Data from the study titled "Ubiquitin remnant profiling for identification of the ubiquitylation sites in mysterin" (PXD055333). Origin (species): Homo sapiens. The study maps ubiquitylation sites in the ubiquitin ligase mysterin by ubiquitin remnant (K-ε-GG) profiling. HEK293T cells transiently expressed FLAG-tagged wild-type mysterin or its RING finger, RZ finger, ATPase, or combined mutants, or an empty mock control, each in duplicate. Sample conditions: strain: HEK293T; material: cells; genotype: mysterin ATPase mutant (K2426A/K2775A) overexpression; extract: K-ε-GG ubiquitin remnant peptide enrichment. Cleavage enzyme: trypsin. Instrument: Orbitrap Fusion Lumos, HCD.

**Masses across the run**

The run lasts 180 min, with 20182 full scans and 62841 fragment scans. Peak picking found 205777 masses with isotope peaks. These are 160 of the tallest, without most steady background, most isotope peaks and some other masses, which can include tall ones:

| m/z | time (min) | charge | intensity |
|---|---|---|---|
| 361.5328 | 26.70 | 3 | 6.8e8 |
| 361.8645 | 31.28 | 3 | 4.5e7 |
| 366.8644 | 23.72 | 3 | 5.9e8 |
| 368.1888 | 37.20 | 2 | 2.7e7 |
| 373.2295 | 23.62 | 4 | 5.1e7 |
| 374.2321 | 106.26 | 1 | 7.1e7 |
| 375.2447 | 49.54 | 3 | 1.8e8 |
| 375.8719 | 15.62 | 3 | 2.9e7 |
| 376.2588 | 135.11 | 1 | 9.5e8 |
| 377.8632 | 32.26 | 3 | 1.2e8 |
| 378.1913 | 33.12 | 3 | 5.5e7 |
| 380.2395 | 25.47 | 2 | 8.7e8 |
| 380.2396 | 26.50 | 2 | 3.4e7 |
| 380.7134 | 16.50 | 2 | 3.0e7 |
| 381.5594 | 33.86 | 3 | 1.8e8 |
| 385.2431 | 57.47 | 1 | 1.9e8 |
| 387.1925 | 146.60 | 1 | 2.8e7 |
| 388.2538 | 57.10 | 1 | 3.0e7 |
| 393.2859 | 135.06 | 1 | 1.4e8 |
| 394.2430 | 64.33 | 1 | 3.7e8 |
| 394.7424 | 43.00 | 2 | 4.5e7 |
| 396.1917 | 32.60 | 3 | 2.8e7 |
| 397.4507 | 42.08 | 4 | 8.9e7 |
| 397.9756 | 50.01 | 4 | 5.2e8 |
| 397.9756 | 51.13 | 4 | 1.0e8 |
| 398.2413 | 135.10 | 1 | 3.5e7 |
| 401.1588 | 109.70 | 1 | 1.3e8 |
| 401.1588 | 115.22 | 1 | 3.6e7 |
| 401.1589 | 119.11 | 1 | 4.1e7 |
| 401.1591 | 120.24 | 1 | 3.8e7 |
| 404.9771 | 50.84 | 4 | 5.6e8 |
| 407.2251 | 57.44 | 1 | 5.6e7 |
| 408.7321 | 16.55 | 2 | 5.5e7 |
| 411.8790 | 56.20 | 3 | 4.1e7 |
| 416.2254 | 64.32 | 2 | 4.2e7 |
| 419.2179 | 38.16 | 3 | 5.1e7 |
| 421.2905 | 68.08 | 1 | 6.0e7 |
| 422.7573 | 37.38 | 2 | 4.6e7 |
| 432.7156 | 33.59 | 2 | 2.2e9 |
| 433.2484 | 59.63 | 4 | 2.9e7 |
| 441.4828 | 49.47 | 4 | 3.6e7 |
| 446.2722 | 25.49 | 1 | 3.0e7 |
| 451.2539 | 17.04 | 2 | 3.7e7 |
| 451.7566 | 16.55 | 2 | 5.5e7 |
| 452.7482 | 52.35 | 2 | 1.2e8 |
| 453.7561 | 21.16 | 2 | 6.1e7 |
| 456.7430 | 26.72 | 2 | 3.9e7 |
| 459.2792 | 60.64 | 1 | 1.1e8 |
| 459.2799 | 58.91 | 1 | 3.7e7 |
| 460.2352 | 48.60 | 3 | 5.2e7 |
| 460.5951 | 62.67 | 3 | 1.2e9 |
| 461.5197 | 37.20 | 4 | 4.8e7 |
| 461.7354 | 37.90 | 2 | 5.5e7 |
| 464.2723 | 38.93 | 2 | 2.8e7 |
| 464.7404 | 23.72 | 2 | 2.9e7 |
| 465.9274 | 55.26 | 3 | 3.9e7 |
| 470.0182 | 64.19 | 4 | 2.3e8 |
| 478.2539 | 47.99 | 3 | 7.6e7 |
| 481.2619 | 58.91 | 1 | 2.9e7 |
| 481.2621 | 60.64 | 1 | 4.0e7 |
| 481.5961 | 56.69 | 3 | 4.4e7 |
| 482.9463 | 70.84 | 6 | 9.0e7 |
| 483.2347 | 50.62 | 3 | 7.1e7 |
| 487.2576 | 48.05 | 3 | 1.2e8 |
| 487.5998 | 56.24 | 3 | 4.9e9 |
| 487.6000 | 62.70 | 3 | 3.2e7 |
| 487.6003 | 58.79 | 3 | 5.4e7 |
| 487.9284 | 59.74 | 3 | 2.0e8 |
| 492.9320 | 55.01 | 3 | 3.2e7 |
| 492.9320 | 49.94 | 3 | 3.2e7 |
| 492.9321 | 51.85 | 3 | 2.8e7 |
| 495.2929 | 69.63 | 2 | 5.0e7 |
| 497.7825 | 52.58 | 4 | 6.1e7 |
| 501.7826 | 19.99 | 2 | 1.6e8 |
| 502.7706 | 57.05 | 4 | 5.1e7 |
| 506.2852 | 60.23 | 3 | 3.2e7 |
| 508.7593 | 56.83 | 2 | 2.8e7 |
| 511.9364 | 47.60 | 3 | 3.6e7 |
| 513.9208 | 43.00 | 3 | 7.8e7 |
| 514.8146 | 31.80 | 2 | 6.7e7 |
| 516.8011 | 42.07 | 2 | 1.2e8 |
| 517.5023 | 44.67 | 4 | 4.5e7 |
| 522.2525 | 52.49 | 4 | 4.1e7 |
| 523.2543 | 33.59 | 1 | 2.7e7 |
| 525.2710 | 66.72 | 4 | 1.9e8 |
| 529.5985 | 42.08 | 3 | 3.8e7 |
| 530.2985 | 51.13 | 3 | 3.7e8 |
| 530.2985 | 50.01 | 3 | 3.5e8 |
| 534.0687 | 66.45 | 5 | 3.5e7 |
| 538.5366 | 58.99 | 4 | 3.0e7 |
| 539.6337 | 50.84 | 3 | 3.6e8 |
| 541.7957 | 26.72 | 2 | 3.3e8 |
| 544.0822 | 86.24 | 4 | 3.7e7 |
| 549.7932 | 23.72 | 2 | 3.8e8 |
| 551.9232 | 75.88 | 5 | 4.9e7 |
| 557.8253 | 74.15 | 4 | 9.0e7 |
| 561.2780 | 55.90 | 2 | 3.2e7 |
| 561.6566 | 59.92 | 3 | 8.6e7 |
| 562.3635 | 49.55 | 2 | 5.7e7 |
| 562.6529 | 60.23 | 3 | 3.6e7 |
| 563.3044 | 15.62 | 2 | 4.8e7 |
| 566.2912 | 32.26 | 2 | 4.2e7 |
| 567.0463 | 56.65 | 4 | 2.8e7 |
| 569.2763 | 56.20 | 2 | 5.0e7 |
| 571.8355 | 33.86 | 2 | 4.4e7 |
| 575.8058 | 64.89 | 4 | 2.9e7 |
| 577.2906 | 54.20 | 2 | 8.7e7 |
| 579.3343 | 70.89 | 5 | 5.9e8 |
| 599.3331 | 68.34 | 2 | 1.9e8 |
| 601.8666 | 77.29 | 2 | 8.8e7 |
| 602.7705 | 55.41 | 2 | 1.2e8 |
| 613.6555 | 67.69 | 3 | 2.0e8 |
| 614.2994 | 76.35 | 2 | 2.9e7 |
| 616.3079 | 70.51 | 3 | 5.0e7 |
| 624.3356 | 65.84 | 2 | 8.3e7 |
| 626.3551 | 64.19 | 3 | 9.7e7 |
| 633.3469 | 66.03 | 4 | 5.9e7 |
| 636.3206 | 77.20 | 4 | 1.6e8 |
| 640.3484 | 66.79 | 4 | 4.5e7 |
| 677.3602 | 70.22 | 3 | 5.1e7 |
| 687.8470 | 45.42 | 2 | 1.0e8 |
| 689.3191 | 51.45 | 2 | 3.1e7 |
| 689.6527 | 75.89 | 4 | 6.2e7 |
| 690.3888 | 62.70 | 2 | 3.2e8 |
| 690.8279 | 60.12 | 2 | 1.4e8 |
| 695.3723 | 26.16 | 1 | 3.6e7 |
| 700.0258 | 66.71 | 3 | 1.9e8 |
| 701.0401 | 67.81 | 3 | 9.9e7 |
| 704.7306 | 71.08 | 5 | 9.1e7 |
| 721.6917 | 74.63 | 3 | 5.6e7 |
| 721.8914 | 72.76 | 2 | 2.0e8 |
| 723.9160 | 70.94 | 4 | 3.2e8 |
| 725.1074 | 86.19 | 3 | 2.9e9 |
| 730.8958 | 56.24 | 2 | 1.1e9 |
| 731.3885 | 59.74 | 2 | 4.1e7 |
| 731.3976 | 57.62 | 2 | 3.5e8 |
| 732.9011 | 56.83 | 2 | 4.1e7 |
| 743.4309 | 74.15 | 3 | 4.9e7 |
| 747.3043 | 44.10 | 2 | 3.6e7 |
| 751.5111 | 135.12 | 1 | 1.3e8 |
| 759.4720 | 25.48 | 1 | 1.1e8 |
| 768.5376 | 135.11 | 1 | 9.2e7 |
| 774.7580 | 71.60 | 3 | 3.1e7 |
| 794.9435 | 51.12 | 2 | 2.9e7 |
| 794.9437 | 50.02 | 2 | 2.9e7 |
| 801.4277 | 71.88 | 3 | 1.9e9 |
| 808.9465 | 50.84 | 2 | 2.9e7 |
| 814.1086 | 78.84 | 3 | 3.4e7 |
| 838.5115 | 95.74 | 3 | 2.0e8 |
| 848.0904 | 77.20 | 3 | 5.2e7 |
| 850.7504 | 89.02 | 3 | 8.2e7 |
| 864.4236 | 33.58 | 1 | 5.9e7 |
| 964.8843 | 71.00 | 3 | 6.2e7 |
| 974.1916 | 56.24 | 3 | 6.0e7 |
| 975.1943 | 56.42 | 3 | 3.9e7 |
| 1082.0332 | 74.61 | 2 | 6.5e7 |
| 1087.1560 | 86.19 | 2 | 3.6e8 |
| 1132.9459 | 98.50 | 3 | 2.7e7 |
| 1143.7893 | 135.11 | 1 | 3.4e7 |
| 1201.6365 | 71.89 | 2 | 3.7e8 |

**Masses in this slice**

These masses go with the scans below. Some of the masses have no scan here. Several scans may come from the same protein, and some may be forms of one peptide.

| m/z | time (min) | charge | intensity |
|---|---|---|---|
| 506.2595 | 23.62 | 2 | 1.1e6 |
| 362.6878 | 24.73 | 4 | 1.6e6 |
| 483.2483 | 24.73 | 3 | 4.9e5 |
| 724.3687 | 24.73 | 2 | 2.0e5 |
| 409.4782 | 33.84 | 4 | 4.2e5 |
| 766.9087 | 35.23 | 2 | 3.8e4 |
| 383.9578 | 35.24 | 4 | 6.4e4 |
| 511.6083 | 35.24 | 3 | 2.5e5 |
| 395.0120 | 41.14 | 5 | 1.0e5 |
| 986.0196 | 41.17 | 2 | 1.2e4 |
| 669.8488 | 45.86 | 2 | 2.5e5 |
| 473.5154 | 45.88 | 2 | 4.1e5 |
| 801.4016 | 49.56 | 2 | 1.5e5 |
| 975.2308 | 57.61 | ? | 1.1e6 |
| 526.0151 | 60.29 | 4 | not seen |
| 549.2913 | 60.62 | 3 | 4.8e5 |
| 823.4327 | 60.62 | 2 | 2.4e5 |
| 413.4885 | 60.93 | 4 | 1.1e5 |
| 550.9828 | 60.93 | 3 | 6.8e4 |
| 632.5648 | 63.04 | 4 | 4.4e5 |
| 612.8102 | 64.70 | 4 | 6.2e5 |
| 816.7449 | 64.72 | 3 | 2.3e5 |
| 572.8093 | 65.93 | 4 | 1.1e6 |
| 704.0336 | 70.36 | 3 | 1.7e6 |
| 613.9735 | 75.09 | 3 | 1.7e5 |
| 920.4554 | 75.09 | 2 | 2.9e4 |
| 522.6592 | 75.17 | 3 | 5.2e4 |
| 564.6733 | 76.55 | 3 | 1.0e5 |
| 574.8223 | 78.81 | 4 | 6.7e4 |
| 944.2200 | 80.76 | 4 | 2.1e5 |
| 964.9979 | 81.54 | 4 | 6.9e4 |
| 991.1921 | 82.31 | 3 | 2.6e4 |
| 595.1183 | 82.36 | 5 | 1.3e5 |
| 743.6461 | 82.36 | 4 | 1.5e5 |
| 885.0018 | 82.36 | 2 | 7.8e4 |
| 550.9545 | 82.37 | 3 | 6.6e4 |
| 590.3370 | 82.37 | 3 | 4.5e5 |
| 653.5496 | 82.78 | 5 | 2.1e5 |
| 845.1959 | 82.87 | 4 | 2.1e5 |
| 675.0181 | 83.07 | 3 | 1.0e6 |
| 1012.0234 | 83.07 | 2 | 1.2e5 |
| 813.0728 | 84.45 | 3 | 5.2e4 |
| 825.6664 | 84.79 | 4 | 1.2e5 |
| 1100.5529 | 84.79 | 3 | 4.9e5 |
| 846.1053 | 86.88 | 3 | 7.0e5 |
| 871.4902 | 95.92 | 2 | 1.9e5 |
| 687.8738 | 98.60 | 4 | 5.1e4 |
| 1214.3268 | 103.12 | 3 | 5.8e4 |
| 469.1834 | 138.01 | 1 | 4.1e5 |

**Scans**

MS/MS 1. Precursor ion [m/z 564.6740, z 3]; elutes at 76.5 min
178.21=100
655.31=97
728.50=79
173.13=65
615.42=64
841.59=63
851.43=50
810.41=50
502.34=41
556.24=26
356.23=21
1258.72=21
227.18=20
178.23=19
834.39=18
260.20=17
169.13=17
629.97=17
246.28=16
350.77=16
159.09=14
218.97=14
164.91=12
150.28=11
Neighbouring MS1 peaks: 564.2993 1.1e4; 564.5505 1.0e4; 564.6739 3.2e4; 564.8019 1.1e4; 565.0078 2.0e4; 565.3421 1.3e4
Ions assigned: 260.20 = y2 +LK, 502.34 = y3 +K(gg), 615.42 = y4 +L, 728.50 = y5 +L, 841.59 = y6 +I, 655.31 = b6, 851.43 = b8 +PV, 834.39 = b8-NH3, 227.18 = internal IL
Candidate sequences:
1) SPEQNVPVILLK(gg)LK - 98%
From: IQ calmodulin-binding motif-containing protein 1 (IQCB1, Q15051)

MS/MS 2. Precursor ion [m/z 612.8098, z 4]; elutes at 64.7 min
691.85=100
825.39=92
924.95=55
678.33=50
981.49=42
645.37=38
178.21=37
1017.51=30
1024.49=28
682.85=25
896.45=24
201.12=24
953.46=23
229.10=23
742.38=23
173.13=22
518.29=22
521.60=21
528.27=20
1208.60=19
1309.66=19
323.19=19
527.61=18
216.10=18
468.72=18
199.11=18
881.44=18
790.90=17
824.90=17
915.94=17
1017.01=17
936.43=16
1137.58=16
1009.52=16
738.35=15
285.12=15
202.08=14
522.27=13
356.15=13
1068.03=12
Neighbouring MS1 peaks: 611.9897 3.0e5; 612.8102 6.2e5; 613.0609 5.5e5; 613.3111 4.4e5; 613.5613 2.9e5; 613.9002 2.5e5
Ions assigned: 518.29 = y3 +K(gg)EK, 678.33 = y4 +C(cam), 825.39 = y5 +F, 953.46 = y6 +Q, 1024.49 = y7 +A, 1137.58 = y8 +L, 1208.60 = y9 +A, 1309.66 = y10 +T, 824.90 = y13 2+ +SDH, 881.44 = y14 2+ +I, 924.95 = y15 2+ +S, 981.49 = y16 2+ +I, 1017.01 = y17 2+ +A, 201.12 = b2 +IS, 936.43 = y6-NH3, 468.72 = y6-NH3 2+, 915.94 = y15-H2O 2+, 173.13 = a2, 202.08 = internal SN, 216.10 = internal NT, 1017.51 = y17 2+ isotope
Candidate sequences:
1) ISNTAISISDHTALAQFC(cam)K(gg)EK - 99%
From: Trifunctional purine biosynthetic protein adenosine-3 (GART, P22102)

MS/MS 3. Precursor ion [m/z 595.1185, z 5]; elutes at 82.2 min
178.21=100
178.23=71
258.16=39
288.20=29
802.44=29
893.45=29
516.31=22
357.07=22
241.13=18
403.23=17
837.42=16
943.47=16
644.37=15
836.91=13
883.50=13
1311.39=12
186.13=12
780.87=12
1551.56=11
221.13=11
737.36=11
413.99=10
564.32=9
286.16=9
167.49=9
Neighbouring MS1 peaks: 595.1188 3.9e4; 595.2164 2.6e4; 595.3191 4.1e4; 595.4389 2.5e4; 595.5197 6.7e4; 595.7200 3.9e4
Ions assigned: 288.20 = y2 +LR, 403.23 = y3 +D, 516.31 = y4 +I, 644.37 = y5 +Q, 802.44 = y7 +GT, 286.16 = b2 +WV, 883.50 = y8-H2O, 258.16 = a2
Candidate sequences:
1) WVPEITHHC(cam)PK(gg)TPFLLVGTQIDLR - 90%
From: Cell division control protein 42 homolog (CDC42, P60953)

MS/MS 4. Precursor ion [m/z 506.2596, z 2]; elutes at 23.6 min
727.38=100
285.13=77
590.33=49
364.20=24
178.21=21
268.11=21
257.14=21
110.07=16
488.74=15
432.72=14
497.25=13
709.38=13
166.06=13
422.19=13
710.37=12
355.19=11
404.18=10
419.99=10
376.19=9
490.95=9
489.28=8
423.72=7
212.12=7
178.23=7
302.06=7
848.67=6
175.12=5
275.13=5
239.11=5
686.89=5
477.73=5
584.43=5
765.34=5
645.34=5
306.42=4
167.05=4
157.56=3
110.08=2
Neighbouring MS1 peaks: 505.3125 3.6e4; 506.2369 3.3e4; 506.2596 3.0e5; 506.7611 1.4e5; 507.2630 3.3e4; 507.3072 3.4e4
Ions assigned: 175.12 = y1 +R, 376.19 = y4 +GGS, 489.28 = y5 +I, 590.33 = y6 +T, 727.38 = y7 +H, 364.20 = y7 2+, 432.72 = y8 2+ +H, 285.13 = b2 +FH, 422.19 = b3 +H, 709.38 = y7-H2O, 355.19 = y7-H2O 2+, 423.72 = y8-H2O 2+, 404.18 = b3-H2O, 257.14 = a2, 497.25 = parent-H2O 2+, 239.11 = internal HT, 275.13 = internal HH, 110.07 = immonium H
Candidate sequences:
1) FHHTIGGSR - 99%
From: Large ribosomal subunit protein eL15 (RPL15, P61313)

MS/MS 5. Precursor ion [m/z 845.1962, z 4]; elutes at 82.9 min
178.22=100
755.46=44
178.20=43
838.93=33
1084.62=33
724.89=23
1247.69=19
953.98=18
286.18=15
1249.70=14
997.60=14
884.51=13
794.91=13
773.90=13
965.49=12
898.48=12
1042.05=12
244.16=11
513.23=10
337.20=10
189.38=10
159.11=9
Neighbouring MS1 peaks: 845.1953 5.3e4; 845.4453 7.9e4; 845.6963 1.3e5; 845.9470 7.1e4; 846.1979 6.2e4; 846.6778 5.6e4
Ions assigned: 755.46 = y7, 884.51 = y8 +E, 997.60 = y9 +L, 1084.62 = y10 +S, 1247.69 = y11 +Y, 965.49 = y16 2+, 773.90 = y27 4+, 286.18 = b3 +SVV, 724.89 = b14 2+, 838.93 = b16 2+ +PM, 159.11 = a2
Candidate sequences:
1) SVVLMSHLGRPDGVPMPDK(gg)YSLEPVAVELK - 90%
From: Phosphoglycerate kinase 1 (PGK1, P00558)

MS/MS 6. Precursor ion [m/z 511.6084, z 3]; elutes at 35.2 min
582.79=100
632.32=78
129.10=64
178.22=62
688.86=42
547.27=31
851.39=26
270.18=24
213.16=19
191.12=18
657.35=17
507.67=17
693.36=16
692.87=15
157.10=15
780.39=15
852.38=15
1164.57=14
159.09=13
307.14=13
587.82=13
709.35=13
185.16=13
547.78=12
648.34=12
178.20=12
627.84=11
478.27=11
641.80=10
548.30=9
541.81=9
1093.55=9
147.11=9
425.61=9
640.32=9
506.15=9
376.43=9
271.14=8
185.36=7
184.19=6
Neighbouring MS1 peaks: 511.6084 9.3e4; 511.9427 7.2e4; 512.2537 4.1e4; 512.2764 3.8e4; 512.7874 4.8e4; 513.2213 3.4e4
Ions assigned: 147.11 = y1 +K, 307.14 = y2 +C(cam), 851.39 = y7, 547.27 = y8 2+ +K(gg), 1164.57 = y9 +A, 582.79 = y9 2+, 632.32 = y10 2+ +V, 688.86 = y11 2+ +I, 157.10 = b2 +GV, 270.18 = b3 +I, 129.10 = a2, 185.16 = internal VI-CO, 213.16 = internal VI
Candidate sequences:
1) GVIVAK(gg)SKEEAC(cam)K - 98%
From: Trifunctional purine biosynthetic protein adenosine-3 (GART, P22102)

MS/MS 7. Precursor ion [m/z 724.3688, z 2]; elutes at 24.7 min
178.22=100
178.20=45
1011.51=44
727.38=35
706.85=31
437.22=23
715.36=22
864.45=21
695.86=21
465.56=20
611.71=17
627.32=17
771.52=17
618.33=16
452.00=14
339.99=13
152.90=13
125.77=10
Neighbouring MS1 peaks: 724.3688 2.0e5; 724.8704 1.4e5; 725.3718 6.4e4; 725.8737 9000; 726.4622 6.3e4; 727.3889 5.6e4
Ions assigned: 727.38 = y7, 864.45 = y8 +H, 1011.51 = y9 +F, 627.32 = y10 2+ +K(gg), 695.86 = y11 2+ +H, 437.22 = b3 +GHK(gg), 618.33 = y10-H2O 2+, 715.36 = parent-H2O 2+
Candidate sequences:
1) GHK(gg)FHHTIGGSR - 90%
From: Large ribosomal subunit protein eL15 (RPL15, P61313)

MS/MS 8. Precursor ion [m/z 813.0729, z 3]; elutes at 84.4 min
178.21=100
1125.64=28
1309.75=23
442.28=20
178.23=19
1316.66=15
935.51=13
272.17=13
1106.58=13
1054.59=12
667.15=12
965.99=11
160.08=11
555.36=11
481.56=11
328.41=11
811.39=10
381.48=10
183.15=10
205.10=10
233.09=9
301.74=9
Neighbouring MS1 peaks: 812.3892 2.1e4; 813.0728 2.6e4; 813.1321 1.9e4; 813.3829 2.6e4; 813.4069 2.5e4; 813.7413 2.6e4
Ions assigned: 442.28 = y4, 555.36 = y5 +L, 1054.59 = y9, 1125.64 = y10 +A, 1309.75 = y12 +AL, 935.51 = y18 2+, 233.09 = b2 +MT, 205.10 = a2
Candidate sequences:
1) MTDGYSGSDLTALAK(gg)DAALGPIR - 90%
From: Spastin (SPAST, Q9UBP0)

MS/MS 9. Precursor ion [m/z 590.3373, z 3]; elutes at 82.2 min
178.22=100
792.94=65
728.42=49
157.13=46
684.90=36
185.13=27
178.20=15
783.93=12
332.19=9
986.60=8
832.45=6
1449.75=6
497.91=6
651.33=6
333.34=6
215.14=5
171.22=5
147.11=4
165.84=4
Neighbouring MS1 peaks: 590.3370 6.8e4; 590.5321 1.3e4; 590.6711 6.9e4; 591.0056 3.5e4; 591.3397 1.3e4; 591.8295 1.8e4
Ions assigned: 147.11 = y1 +K, 332.19 = y4 +GGA, 986.60 = y10, 684.90 = y13 2+ +PER, 728.42 = y14 2+ +S, 792.94 = y15 2+ +E, 185.13 = b2 +AL, 783.93 = y15-H2O 2+, 157.13 = a2
Candidate sequences:
1) ALESPERPFLAILGGAK - 90%
From: Phosphoglycerate kinase 1 (PGK1, P00558)

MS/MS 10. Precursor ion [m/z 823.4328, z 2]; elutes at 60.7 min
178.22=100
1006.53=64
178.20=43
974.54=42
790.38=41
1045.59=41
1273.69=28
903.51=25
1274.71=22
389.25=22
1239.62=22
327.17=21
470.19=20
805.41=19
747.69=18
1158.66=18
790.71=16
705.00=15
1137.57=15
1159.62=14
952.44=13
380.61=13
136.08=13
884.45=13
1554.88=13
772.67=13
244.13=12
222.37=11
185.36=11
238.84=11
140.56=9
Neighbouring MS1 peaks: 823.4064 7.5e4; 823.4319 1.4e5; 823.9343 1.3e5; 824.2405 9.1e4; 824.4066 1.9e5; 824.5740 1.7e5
Ions assigned: 389.25 = y2 +K(gg)K, 903.51 = y7, 974.54 = y8 +A, 1045.59 = y9 +A, 1158.66 = y10 +I, 1273.69 = y11 +D, 470.19 = b5-H2O, 1239.62 = b13-H2O, 244.13 = internal SGV
Candidate sequences:
1) ESGVDIAAGNMLVK(gg)K - 80%
2) ESGVDIAAGNMLVKK(gg) - 10%
The site of the modification is ambiguous.
From: Trifunctional purine biosynthetic protein adenosine-3 (GART, P22102)

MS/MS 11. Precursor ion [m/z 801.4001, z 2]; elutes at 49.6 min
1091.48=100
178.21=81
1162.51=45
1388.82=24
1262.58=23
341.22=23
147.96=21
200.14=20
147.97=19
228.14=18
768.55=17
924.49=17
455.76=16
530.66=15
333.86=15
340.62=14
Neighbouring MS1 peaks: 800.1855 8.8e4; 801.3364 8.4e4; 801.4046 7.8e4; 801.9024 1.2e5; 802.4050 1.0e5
Ions assigned: 1091.48 = y11, 1162.51 = y12 +A, 228.14 = b2 +QV, 341.22 = b3 +L, 200.14 = a2
Candidate sequences:
1) QVLVAPGNAGTAC(cam)SEK - 90%
From: Trifunctional purine biosynthetic protein adenosine-3 (GART, P22102)

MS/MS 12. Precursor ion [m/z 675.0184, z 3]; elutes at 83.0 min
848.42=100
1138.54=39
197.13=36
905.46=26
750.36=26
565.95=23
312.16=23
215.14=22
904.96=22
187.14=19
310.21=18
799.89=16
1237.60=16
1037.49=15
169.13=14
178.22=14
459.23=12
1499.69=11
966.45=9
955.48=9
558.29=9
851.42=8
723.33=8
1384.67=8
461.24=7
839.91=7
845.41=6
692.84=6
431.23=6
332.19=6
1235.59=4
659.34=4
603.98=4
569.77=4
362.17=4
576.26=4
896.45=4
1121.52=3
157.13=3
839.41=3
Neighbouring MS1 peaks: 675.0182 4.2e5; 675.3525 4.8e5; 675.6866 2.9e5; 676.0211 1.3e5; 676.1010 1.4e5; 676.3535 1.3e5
Ions assigned: 332.19 = y3 +NAK, 461.24 = y4 +E, 576.26 = y5 +D, 723.33 = y6 +F, 362.17 = y6 2+, 851.42 = y7 +K, 966.45 = y8 +D, 1037.49 = y9 +A, 1138.54 = y10 +T, 569.77 = y10 2+, 1237.60 = y11 +V, 1384.67 = y12 +F, 692.84 = y12 2+, 1499.69 = y13 +D, 750.36 = y13 2+, 799.89 = y14 2+ +V, 848.42 = y15 2+ +P, 565.95 = y15 3+, 904.96 = y16 2+ +L, 955.48 = y17 2+ +T, 215.14 = b2 +IT, 1121.52 = y10-NH3, 839.41 = y15-H2O 2+, 839.91 = y15-NH3 2+, 896.45 = y16-NH3 2+, 197.13 = b2-H2O, 310.21 = b3-H2O, 187.14 = a2, 312.16 = internal PVD, 459.23 = internal PVDF, 558.29 = internal PVDFV, 659.34 = internal PVDFVT, 905.46 = y16 2+ isotope
Candidate sequences:
1) ITLPVDFVTADKFDENAK - 99%
From: Phosphoglycerate kinase 1 (PGK1, P00558)

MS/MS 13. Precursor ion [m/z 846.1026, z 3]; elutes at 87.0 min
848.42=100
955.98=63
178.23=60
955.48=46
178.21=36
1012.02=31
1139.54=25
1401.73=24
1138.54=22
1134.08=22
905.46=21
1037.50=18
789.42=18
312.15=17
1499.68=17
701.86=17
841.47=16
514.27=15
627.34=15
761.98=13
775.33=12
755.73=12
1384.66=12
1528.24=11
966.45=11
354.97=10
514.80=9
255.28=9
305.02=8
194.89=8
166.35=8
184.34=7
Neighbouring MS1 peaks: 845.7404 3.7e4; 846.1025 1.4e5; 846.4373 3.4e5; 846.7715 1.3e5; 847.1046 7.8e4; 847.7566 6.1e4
Against scan 12, the neutral mass is about 513.25 Da heavier. Recurring here: that scan's y8, y9, y10, y12, y13, y15 2+ and y17 2+.
Ions assigned: 966.45 = y8, 1037.50 = y9 +A, 1138.54 = y10 +T, 1384.66 = y12 +FV, 1499.68 = y13 +D, 848.42 = y15 2+ +PV, 955.48 = y17 2+ +TL, 1012.02 = y18 2+ +I, 755.73 = y19 3+ +K(gg), 514.27 = b4, 627.34 = b5 +I, 841.47 = b7 +TL, 312.15 = internal PVD, 955.98 = y17 2+ isotope, 1139.54 = y10 isotope
Candidate sequences:
1) N(deam)GVK(gg)ITLPVDFVTADKFDENAK - 90%
From: Phosphoglycerate kinase 1 (PGK1, P00558)

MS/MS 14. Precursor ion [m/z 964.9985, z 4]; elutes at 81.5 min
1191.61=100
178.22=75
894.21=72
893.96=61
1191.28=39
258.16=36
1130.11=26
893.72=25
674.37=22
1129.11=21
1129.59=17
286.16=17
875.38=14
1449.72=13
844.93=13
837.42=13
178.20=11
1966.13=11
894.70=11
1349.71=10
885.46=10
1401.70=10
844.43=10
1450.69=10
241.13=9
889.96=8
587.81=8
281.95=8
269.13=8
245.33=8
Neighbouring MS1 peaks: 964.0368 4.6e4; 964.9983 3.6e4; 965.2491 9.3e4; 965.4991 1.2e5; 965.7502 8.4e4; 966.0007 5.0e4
Ions assigned: 674.37 = y6, 844.43 = y15 2+, 893.96 = y16 2+ +V, 1129.11 = y20 2+, 1191.28 = y30 3+, 893.72 = y30 4+, 286.16 = b2 +WV, 885.46 = y16-NH3 2+, 258.16 = a2, 844.93 = y15 2+ isotope, 1191.61 = y30 3+ isotope
Candidate sequences:
1) WVPEITHHC(cam)PK(gg)TPFLLVGTQIDLRDDPSTIEK - 60%
From: Cell division control protein 42 homolog (CDC42, P60953), if the peptide is right

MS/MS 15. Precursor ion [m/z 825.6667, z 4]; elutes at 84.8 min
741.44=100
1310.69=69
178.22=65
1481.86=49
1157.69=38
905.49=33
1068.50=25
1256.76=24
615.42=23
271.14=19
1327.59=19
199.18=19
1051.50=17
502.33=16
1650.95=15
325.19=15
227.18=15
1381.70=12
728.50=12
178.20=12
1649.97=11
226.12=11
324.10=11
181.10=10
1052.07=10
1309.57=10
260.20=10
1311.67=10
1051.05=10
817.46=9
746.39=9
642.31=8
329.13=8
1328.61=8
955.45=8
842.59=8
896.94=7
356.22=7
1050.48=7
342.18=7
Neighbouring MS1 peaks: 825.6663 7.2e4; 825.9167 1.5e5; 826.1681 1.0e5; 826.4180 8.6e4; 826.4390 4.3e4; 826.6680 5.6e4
Ions assigned: 260.20 = y2 +IK, 502.33 = y3 +K(gg), 615.42 = y4 +L, 728.50 = y5 +L, 1157.69 = y9, 1256.76 = y10 +V, 1481.86 = y12 +PQ, 741.44 = y12 2+, 1649.97 = y14 +PA, 905.49 = y15 2+ +C(cam), 1051.05 = y18 2+ +GAY, 227.18 = b2 +LL, 356.22 = b3 +E, 642.31 = b7, 1068.50 = b12, 1327.59 = b15 +MGA, 1050.48 = b12-H2O, 1309.57 = b15-H2O, 199.18 = a2, 226.12 = internal PQ, 324.10 = internal YC(cam), 325.19 = internal PQV, 329.13 = internal C(cam)PA
Candidate sequences:
1) LLEGDGGPNTGGMGAYC(cam)PAPQVSNDLLLK(gg)IK - 99%
From: Trifunctional purine biosynthetic protein adenosine-3 (GART, P22102)

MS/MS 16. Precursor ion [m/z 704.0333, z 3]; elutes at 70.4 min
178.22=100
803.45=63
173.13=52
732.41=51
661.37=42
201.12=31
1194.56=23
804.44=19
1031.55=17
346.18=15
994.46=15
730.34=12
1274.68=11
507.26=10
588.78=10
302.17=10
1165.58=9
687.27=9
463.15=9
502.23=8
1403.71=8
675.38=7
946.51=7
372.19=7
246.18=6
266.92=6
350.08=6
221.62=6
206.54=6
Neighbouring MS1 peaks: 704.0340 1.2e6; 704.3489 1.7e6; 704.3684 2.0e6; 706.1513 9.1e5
Ions assigned: 246.18 = y2 +VK, 661.37 = y6, 732.41 = y7 +A, 803.45 = y8 +A, 1031.55 = y10 +DI, 1274.68 = y13 +SGV, 1403.71 = y14 +E, 201.12 = b2 +SL, 302.17 = b3 +T, 1194.56 = b10, 588.78 = b10-H2O 2+, 173.13 = a2, 372.19 = internal K(gg)E, 507.26 = internal TYK(gg)
Candidate sequences:
1) SLTYK(gg)ESGVDIAAGNMLVK - 99%
From: Trifunctional purine biosynthetic protein adenosine-3 (GART, P22102)

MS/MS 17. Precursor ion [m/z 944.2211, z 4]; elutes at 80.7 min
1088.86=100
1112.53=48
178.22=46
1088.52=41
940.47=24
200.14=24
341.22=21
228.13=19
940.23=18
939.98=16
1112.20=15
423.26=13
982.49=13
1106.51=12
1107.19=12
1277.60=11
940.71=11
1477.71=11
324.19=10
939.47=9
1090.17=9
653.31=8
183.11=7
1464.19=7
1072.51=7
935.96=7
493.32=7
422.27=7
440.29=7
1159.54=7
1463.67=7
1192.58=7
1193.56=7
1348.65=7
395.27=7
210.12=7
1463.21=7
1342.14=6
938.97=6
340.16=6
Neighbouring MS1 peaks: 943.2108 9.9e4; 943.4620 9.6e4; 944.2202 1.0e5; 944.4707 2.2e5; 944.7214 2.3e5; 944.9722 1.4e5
Ions assigned: 653.31 = y5, 1277.60 = y11, 1477.71 = y13 +SI, 938.97 = y17 2+, 982.49 = y18 2+ +S, 1088.52 = y30 3+, 1112.20 = y31 3+ +A, 228.13 = b2 +QV, 341.22 = b3 +L, 440.29 = b4 +V, 210.12 = b2-H2O, 324.19 = b3-NH3, 422.27 = b4-H2O, 423.26 = b4-NH3, 493.32 = b5-H2O, 940.47 = b18-H2O 2+, 200.14 = a2, 939.98 = parent-NH3 4+, 340.16 = internal APGN, 939.47 = y17 2+ isotope, 940.23 = parent-NH3 4+ isotope, 1088.86 = y30 3+ isotope, 1112.53 = y31 3+ isotope
Candidate sequences:
1) QVLVAPGNAGTAC(cam)SEK(gg)ISNTAISISDHTALAQFC(cam)K - 90%
From: Trifunctional purine biosynthetic protein adenosine-3 (GART, P22102)

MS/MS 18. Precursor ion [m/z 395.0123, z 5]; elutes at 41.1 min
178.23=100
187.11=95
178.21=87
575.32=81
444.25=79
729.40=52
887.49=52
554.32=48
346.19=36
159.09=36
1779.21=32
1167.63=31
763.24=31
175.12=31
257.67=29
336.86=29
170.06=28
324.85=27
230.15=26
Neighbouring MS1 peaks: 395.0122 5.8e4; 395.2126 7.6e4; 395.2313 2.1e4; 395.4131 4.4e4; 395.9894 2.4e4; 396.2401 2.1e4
Ions assigned: 175.12 = y1 +R, 554.32 = y3 +K(gg)H, 346.19 = y4 2+ +H, 887.49 = y6 +PV, 444.25 = y6 2+, 159.09 = immonium W
Candidate sequences:
1) NPDTQWITKPVHK(gg)HR - 90%
From: Large ribosomal subunit protein eL15 (RPL15, P61313)

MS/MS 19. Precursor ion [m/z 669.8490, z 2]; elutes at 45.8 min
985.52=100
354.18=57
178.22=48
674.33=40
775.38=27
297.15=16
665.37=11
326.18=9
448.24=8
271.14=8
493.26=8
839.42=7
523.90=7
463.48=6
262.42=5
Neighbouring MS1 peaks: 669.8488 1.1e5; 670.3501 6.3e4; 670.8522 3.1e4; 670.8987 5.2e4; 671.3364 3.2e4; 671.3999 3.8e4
Ions assigned: 448.24 = y4, 674.33 = y6 +PE, 775.38 = y7 +T, 985.52 = y9 +PI, 493.26 = y9 2+, 354.18 = b2 +(pyro)-QK(gg), 665.37 = b5 +PIT, 326.18 = a2
Candidate sequences:
1) (pyro)-QK(gg)PITPETAEK - 90%
From: Cell division control protein 42 homolog (CDC42, P60953)

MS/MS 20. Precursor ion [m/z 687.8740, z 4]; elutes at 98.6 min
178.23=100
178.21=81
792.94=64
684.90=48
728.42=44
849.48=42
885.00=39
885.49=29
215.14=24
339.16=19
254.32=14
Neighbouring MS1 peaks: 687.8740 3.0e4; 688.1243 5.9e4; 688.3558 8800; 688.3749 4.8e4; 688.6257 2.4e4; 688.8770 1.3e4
Relative to scan 9, the neutral mass is about 979.48 Da heavier. Recurring here: that scan's y13 2+, y14 2+ and y15 2+.
Ions assigned: 684.90 = y13 2+, 728.42 = y14 2+ +S, 792.94 = y15 2+ +E, 849.48 = y16 2+ +L, 885.00 = y17 2+ +A, 339.16 = b3-H2O, 215.14 = a2
Candidate sequences:
1) ELNYFAK(gg)ALESPERPFLAILGGAK - 60%
From: Phosphoglycerate kinase 1 (PGK1, P00558), if the peptide is right

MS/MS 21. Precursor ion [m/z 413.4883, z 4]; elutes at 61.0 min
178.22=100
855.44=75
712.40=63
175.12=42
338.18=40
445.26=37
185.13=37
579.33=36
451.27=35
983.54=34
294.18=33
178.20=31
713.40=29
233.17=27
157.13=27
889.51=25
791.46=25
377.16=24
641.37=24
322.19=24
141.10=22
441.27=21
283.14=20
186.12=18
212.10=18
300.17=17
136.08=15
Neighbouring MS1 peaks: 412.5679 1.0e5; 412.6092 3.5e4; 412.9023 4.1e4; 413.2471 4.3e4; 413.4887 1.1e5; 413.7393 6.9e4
Ions assigned: 175.12 = y1 +R, 338.18 = y2 +Y, 451.27 = y3 +I, 579.33 = y5 +GA, 855.44 = y7 +FE, 983.54 = y8 +K, 300.17 = b2 +K(gg)G, 283.14 = b2-NH3, 136.08 = immonium Y
Candidate sequences:
1) K(gg)GLAAIKFEGAIYR - 85%
2) KGLAAIK(gg)FEGAIYR - 15%
The site of the modification is ambiguous.
From: Trifunctional purine biosynthetic protein adenosine-3 (GART, P22102)

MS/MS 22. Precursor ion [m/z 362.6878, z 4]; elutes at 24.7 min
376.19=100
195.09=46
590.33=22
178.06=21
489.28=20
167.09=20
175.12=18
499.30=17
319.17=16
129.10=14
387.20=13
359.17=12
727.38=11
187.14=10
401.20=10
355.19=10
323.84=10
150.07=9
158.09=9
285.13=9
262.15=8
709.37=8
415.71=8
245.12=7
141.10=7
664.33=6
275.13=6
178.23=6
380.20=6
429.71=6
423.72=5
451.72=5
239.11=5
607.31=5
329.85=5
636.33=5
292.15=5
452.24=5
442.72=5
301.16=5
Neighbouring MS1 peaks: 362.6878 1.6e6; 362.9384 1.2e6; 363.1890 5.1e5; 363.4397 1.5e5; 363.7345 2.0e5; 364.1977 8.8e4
Compared with scan 4, the neutral mass is about 436.22 Da heavier. Recurring here: that scan's y1, y4, y5, y6 and y7.
Ions assigned: 175.12 = y1 +R, 262.15 = y2 +S, 319.17 = y3 +G, 376.19 = y4 +G, 489.28 = y5 +I, 590.33 = y6 +T, 727.38 = y7 +H, 195.09 = b2 +GH, 429.71 = b6 2+, 158.09 = y1-NH3, 245.12 = y2-NH3, 359.17 = y4-NH3, 709.37 = y7-H2O, 355.19 = y7-H2O 2+, 423.72 = y8-H2O 2+, 167.09 = a2, 239.11 = internal HT, 275.13 = internal HH, 285.13 = internal FH, 380.20 = internal HK(gg), 664.33 = internal HK(gg)FH
Candidate sequences:
1) GHK(gg)FHHTIGGSR - 99%
From: Large ribosomal subunit protein eL15 (RPL15, P61313)

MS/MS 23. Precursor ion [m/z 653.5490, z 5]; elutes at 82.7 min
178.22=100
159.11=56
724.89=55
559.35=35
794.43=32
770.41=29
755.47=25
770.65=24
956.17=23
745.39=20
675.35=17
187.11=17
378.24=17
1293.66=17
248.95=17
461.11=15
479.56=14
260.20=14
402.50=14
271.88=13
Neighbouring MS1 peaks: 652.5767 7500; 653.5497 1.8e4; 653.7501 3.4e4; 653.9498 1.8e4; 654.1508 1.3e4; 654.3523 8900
Ions assigned: 260.20 = y2 +LK, 559.35 = y5 +AVE, 755.47 = y7 +PV, 378.24 = y7 2+, 794.43 = y14 2+, 187.11 = b2 +SV, 675.35 = b13 2+, 724.89 = b14 2+ +V, 159.11 = a2
Candidate sequences:
1) SVVLMSHLGRPDGVPMPDKYSLEPVAVELK - 60%
From: Phosphoglycerate kinase 1 (PGK1, P00558), if the peptide is right

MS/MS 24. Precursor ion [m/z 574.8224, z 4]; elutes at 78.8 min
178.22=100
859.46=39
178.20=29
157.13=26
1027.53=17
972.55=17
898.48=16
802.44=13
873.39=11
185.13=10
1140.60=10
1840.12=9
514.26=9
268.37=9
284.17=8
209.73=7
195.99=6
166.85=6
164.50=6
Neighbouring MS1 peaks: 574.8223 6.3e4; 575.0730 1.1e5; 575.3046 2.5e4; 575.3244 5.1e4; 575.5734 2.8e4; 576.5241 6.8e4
Ions assigned: 802.44 = y7, 859.46 = y8 +G, 972.55 = y9 +L, 185.13 = b2 +AL, 1027.53 = b9, 514.26 = b9 2+, 1140.60 = b10 +L, 157.13 = a2
Candidate sequences:
1) ALESPERPFLAILGGAK(gg)VADK - 90%
From: Phosphoglycerate kinase 1 (PGK1, P00558)

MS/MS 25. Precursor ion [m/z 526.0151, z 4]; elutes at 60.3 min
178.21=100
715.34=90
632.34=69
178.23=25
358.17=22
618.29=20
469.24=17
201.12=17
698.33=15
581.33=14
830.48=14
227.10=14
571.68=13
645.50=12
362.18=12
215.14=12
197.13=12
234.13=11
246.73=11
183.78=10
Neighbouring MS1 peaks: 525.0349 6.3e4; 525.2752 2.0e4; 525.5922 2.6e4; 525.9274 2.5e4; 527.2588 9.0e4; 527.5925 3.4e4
Ions assigned: none
Candidate sequences: unidentified

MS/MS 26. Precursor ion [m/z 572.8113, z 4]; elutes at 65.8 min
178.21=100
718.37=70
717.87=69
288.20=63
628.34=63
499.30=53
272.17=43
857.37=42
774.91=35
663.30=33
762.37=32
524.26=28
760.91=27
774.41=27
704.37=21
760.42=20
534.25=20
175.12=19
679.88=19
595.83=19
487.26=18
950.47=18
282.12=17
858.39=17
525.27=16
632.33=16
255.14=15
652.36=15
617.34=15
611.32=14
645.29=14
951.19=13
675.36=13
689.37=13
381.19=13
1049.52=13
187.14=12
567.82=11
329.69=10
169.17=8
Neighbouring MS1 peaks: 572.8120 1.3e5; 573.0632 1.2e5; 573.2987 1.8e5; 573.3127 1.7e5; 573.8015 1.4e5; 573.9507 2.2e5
Ions assigned: 175.12 = y1 +R, 272.17 = y2 +P, 499.30 = y4 +NI, 628.34 = y5 +E, 282.12 = b3 +SGH, 381.19 = b4 +V, 1049.52 = b9, 525.27 = b9 2+, 632.33 = b11 2+ +IT, 717.87 = b14 2+ +GGG, 774.41 = b15 2+ +L, 255.14 = y2-NH3, 611.32 = y5-NH3, 679.88 = y13-H2O 2+, 718.37 = b14 2+ isotope, 774.91 = b15 2+ isotope
Candidate sequences:
1) SGHVK(gg)AFAHITGGGLLENIPR - 99%
From: Trifunctional purine biosynthetic protein adenosine-3 (GART, P22102)

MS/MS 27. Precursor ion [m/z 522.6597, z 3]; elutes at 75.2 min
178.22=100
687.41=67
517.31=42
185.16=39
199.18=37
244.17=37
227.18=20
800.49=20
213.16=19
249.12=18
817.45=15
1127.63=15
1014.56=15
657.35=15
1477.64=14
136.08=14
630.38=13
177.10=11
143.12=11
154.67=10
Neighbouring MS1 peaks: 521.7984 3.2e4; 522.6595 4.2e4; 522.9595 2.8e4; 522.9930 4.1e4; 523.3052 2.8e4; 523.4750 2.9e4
Ions assigned: 244.17 = y2 +PK, 1014.56 = y8, 1127.63 = y9 +L, 213.16 = b2 +LV, 185.16 = a2
Candidate sequences:
1) LVLILNK(gg)SDLVPK - 90%
From: Guanine nucleotide-binding protein-like 3 (GNL3, Q9BVP2)

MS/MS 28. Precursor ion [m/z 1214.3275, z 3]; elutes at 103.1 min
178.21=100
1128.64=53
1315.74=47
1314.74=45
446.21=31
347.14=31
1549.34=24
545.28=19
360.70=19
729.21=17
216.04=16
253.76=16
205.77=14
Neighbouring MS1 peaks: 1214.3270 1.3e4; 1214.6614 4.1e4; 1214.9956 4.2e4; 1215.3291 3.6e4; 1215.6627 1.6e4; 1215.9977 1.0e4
Ions assigned: 1128.64 = y11, 1314.74 = y13 +VS, 347.14 = b3 +SMQ, 446.21 = b4 +V, 545.28 = b5 +V, 1315.74 = y13 isotope
Candidate sequences:
1) SMQVVPLDK(gg)QITIIDSPSFIVSPLNSSSALALR - 60%
From: Guanine nucleotide-binding protein-like 3 (GNL3, Q9BVP2), if the peptide is right

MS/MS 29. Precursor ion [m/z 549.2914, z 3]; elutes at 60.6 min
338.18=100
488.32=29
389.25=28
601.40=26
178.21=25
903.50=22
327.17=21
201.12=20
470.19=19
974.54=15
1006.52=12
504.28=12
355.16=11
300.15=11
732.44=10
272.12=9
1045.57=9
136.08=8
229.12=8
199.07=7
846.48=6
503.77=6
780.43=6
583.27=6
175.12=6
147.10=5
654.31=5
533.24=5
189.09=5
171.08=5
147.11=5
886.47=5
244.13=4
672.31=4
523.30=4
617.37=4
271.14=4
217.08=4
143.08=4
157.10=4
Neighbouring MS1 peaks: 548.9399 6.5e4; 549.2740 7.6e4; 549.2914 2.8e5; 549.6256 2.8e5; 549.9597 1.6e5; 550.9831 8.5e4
Ions assigned: 147.11 = y1 +K, 389.25 = y2 +K(gg), 488.32 = y3 +V, 601.40 = y4 +L, 732.44 = y5 +M, 846.48 = y6 +N, 903.50 = y7 +G, 974.54 = y8 +A, 1045.57 = y9 +A, 523.30 = y9 2+, 217.08 = b2 +ES, 672.31 = b7, 886.47 = y7-NH3, 199.07 = b2-H2O, 355.16 = b4-H2O, 470.19 = b5-H2O, 583.27 = b6-H2O, 654.31 = b7-H2O, 189.09 = a2, 143.08 = internal AA, 157.10 = internal GV, 201.12 = internal DI-CO, 229.12 = internal DI, 244.13 = internal SGV, 272.12 = internal GVD, 300.15 = internal DIA
Candidate sequences:
1) ESGVDIAAGNMLVK(gg)K - 99%
From: Trifunctional purine biosynthetic protein adenosine-3 (GART, P22102)

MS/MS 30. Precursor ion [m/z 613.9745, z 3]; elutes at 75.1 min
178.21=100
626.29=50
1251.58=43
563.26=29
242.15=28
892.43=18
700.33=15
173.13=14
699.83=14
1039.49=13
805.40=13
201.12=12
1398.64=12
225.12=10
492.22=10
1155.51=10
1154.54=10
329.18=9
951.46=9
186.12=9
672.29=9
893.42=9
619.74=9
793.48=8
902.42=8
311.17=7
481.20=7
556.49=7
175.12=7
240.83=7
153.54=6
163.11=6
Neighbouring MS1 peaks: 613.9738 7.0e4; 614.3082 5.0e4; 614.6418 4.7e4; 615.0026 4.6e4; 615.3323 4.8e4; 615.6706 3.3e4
Ions assigned: 175.12 = y1 +R, 492.22 = y4 +GME, 563.26 = y5 +A, 805.40 = y6 +K(gg), 892.43 = y7 +S, 1039.49 = y8 +F, 1154.54 = y9 +D, 1251.58 = y10 +P, 626.29 = y10 2+, 1398.64 = y11 +F, 699.83 = y11 2+, 242.15 = b2 +LQ, 329.18 = b3 +S, 225.12 = b2-NH3, 311.17 = b3-H2O, 173.13 = internal SI-CO, 201.12 = internal SI, 700.33 = y11 2+ isotope
Candidate sequences:
1) LQSIFPDFSK(gg)AGMER - 99%
From: CD83 antigen (CD83, Q01151)

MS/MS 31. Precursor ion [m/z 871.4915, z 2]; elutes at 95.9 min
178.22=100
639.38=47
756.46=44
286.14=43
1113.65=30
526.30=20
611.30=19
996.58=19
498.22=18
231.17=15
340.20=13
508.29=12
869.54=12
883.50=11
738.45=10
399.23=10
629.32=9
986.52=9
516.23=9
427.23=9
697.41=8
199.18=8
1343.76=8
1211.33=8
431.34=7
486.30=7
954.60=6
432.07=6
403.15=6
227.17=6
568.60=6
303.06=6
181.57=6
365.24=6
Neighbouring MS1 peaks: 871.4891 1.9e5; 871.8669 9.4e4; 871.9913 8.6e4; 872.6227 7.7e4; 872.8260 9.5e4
Ions assigned: 231.17 = y2 +LV, 756.46 = y6, 869.54 = y7 +L, 1113.65 = y9 +PF, 1343.76 = y11 +TE, 286.14 = b3 +GDL, 399.23 = b4 +I, 629.32 = b6 +TE, 986.52 = b9 +PFL, 738.45 = y6-H2O, 611.30 = b6-H2O, 427.23 = internal PK(gg)S, 526.30 = internal PK(gg)SV, 639.38 = internal PK(gg)SVL
Candidate sequences:
1) GDLITEPFLPK(gg)SVLV - 90%
From: Isoform 4 of UDP-galactose translocator (SLC35A2, P78381-4) (or a close relative)

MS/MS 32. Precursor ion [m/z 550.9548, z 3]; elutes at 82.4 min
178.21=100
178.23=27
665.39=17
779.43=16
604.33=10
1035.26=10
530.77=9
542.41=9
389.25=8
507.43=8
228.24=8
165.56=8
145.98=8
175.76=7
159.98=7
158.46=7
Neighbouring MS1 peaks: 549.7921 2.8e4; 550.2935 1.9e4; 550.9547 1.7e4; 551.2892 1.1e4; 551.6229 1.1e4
Ions assigned: 389.25 = y2 +K(gg)K, 665.39 = y4 +YL, 779.43 = y5 +N
Candidate sequences:
1) ENLESWLNYLK(gg)K - 70%
2) ENLESWLNYLKK(gg) - 15%
The site of the modification is ambiguous.
From: Guanine nucleotide-binding protein-like 3 (GNL3, Q9BVP2)

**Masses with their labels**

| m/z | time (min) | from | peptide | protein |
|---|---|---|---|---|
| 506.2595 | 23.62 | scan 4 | FHHTIGGSR | RPL15 |
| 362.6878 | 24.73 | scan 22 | GHK(gg)FHHTIGGSR | RPL15 |
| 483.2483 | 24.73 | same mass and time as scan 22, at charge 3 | GHK(gg)FHHTIGGSR | RPL15 |
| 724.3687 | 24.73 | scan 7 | GHK(gg)FHHTIGGSR | RPL15 |
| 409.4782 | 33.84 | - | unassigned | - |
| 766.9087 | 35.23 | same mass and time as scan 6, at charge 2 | GVIVAK(gg)SKEEAC(cam)K | GART |
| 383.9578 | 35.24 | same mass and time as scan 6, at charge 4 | GVIVAK(gg)SKEEAC(cam)K | GART |
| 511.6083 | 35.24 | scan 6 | GVIVAK(gg)SKEEAC(cam)K | GART |
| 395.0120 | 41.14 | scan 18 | NPDTQWITKPVHK(gg)HR | RPL15 |
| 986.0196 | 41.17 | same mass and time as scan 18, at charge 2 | NPDTQWITKPVHK(gg)HR | RPL15 |
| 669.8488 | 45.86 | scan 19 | (pyro)-QK(gg)PITPETAEK | CDC42 |
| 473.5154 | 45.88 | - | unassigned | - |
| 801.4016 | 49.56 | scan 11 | QVLVAPGNAGTAC(cam)SEK | GART |
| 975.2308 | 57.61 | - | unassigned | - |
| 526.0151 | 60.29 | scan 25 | unassigned | - |
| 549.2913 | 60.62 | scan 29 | ESGVDIAAGNMLVK(gg)K | GART |
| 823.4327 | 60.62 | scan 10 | ESGVDIAAGNMLVK(gg)K (site uncertain) | GART |
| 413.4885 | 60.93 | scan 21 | K(gg)GLAAIKFEGAIYR (site uncertain) | GART |
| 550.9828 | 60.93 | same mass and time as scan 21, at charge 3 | K(gg)GLAAIKFEGAIYR (site uncertain) | GART |
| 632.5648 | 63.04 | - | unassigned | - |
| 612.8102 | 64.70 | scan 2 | ISNTAISISDHTALAQFC(cam)K(gg)EK | GART |
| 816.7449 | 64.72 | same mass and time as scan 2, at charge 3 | ISNTAISISDHTALAQFC(cam)K(gg)EK | GART |
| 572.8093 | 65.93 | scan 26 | SGHVK(gg)AFAHITGGGLLENIPR | GART |
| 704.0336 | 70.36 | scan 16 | SLTYK(gg)ESGVDIAAGNMLVK | GART |
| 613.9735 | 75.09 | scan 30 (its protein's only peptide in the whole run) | LQSIFPDFSK(gg)AGMER | CD83 (rests on one peptide) |
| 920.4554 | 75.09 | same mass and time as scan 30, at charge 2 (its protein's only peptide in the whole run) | LQSIFPDFSK(gg)AGMER | CD83 (rests on one peptide) |
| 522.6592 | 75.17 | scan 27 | LVLILNK(gg)SDLVPK | GNL3 |
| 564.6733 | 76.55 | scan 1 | SPEQNVPVILLK(gg)LK | IQCB1 |
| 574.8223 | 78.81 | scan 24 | ALESPERPFLAILGGAK(gg)VADK | PGK1 |
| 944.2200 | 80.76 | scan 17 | QVLVAPGNAGTAC(cam)SEK(gg)ISNTAISISDHTALAQFC(cam)K | GART |
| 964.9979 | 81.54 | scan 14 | WVPEITHHC(cam)PK(gg)TPFLLVGTQIDLRDDPSTIEK (uncertain) | CDC42, if the peptide is right |
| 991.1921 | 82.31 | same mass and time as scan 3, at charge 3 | WVPEITHHC(cam)PK(gg)TPFLLVGTQIDLR | CDC42 |
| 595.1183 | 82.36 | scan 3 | WVPEITHHC(cam)PK(gg)TPFLLVGTQIDLR | CDC42 |
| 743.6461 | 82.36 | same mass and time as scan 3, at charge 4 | WVPEITHHC(cam)PK(gg)TPFLLVGTQIDLR | CDC42 |
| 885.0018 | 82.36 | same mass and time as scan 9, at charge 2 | ALESPERPFLAILGGAK | PGK1 |
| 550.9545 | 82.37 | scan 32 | ENLESWLNYLK(gg)K (site uncertain) | GNL3 |
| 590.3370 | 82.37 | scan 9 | ALESPERPFLAILGGAK | PGK1 |
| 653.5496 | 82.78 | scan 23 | SVVLMSHLGRPDGVPMPDKYSLEPVAVELK (uncertain) | PGK1, if the peptide is right |
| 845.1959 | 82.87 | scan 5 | SVVLMSHLGRPDGVPMPDK(gg)YSLEPVAVELK | PGK1 |
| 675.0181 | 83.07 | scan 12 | ITLPVDFVTADKFDENAK | PGK1 |
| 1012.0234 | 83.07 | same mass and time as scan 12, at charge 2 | ITLPVDFVTADKFDENAK | PGK1 |
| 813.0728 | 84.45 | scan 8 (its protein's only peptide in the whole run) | MTDGYSGSDLTALAK(gg)DAALGPIR | SPAST (rests on one peptide) |
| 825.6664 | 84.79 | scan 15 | LLEGDGGPNTGGMGAYC(cam)PAPQVSNDLLLK(gg)IK | GART |
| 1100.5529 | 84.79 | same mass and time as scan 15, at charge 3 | LLEGDGGPNTGGMGAYC(cam)PAPQVSNDLLLK(gg)IK | GART |
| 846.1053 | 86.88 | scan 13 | N(deam)GVK(gg)ITLPVDFVTADKFDENAK | PGK1 |
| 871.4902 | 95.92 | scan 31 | GDLITEPFLPK(gg)SVLV | SLC35A2 (or a close relative) |
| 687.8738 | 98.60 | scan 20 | ELNYFAK(gg)ALESPERPFLAILGGAK (uncertain) | PGK1, if the peptide is right |
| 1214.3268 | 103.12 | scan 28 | SMQVVPLDK(gg)QITIIDSPSFIVSPLNSSSALALR (uncertain) | GNL3, if the peptide is right |
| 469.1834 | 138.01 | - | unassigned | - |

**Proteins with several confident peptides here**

- Scans 2, 6, 10, 11, 15, 16, 17, 21, 26 and 29: 9 peptides of Trifunctional purine biosynthetic protein adenosine-3 (GART, P22102). These scans cover residues 29-65, 157-169, 221-251, 405-418, 434-453 and 672-692 of its 1010 residues.
- Scans 3 and 19: 2 peptides of Cell division control protein 42 homolog (CDC42, P60953). These scans cover residues 97-120 and 134-144 of its 191 residues. Scan 14 may belong here too.
- Scans 4, 7, 18 and 22: 3 peptides of Large ribosomal subunit protein eL15 (RPL15, P61313). These scans cover residues 145-159 and 177-188 of its 204 residues.
- Scans 5, 9, 12, 13 and 24: 5 peptides of Phosphoglycerate kinase 1 (PGK1, P00558). These scans cover residues 57-86, 200-220 and 276-297 of its 417 residues. Scans 20 and 23 may belong here too.
- Scans 27 and 32: 2 peptides of Guanine nucleotide-binding protein-like 3 (GNL3, Q9BVP2). These scans cover residues 173-197 of its 549 residues. Scan 28 may belong here too.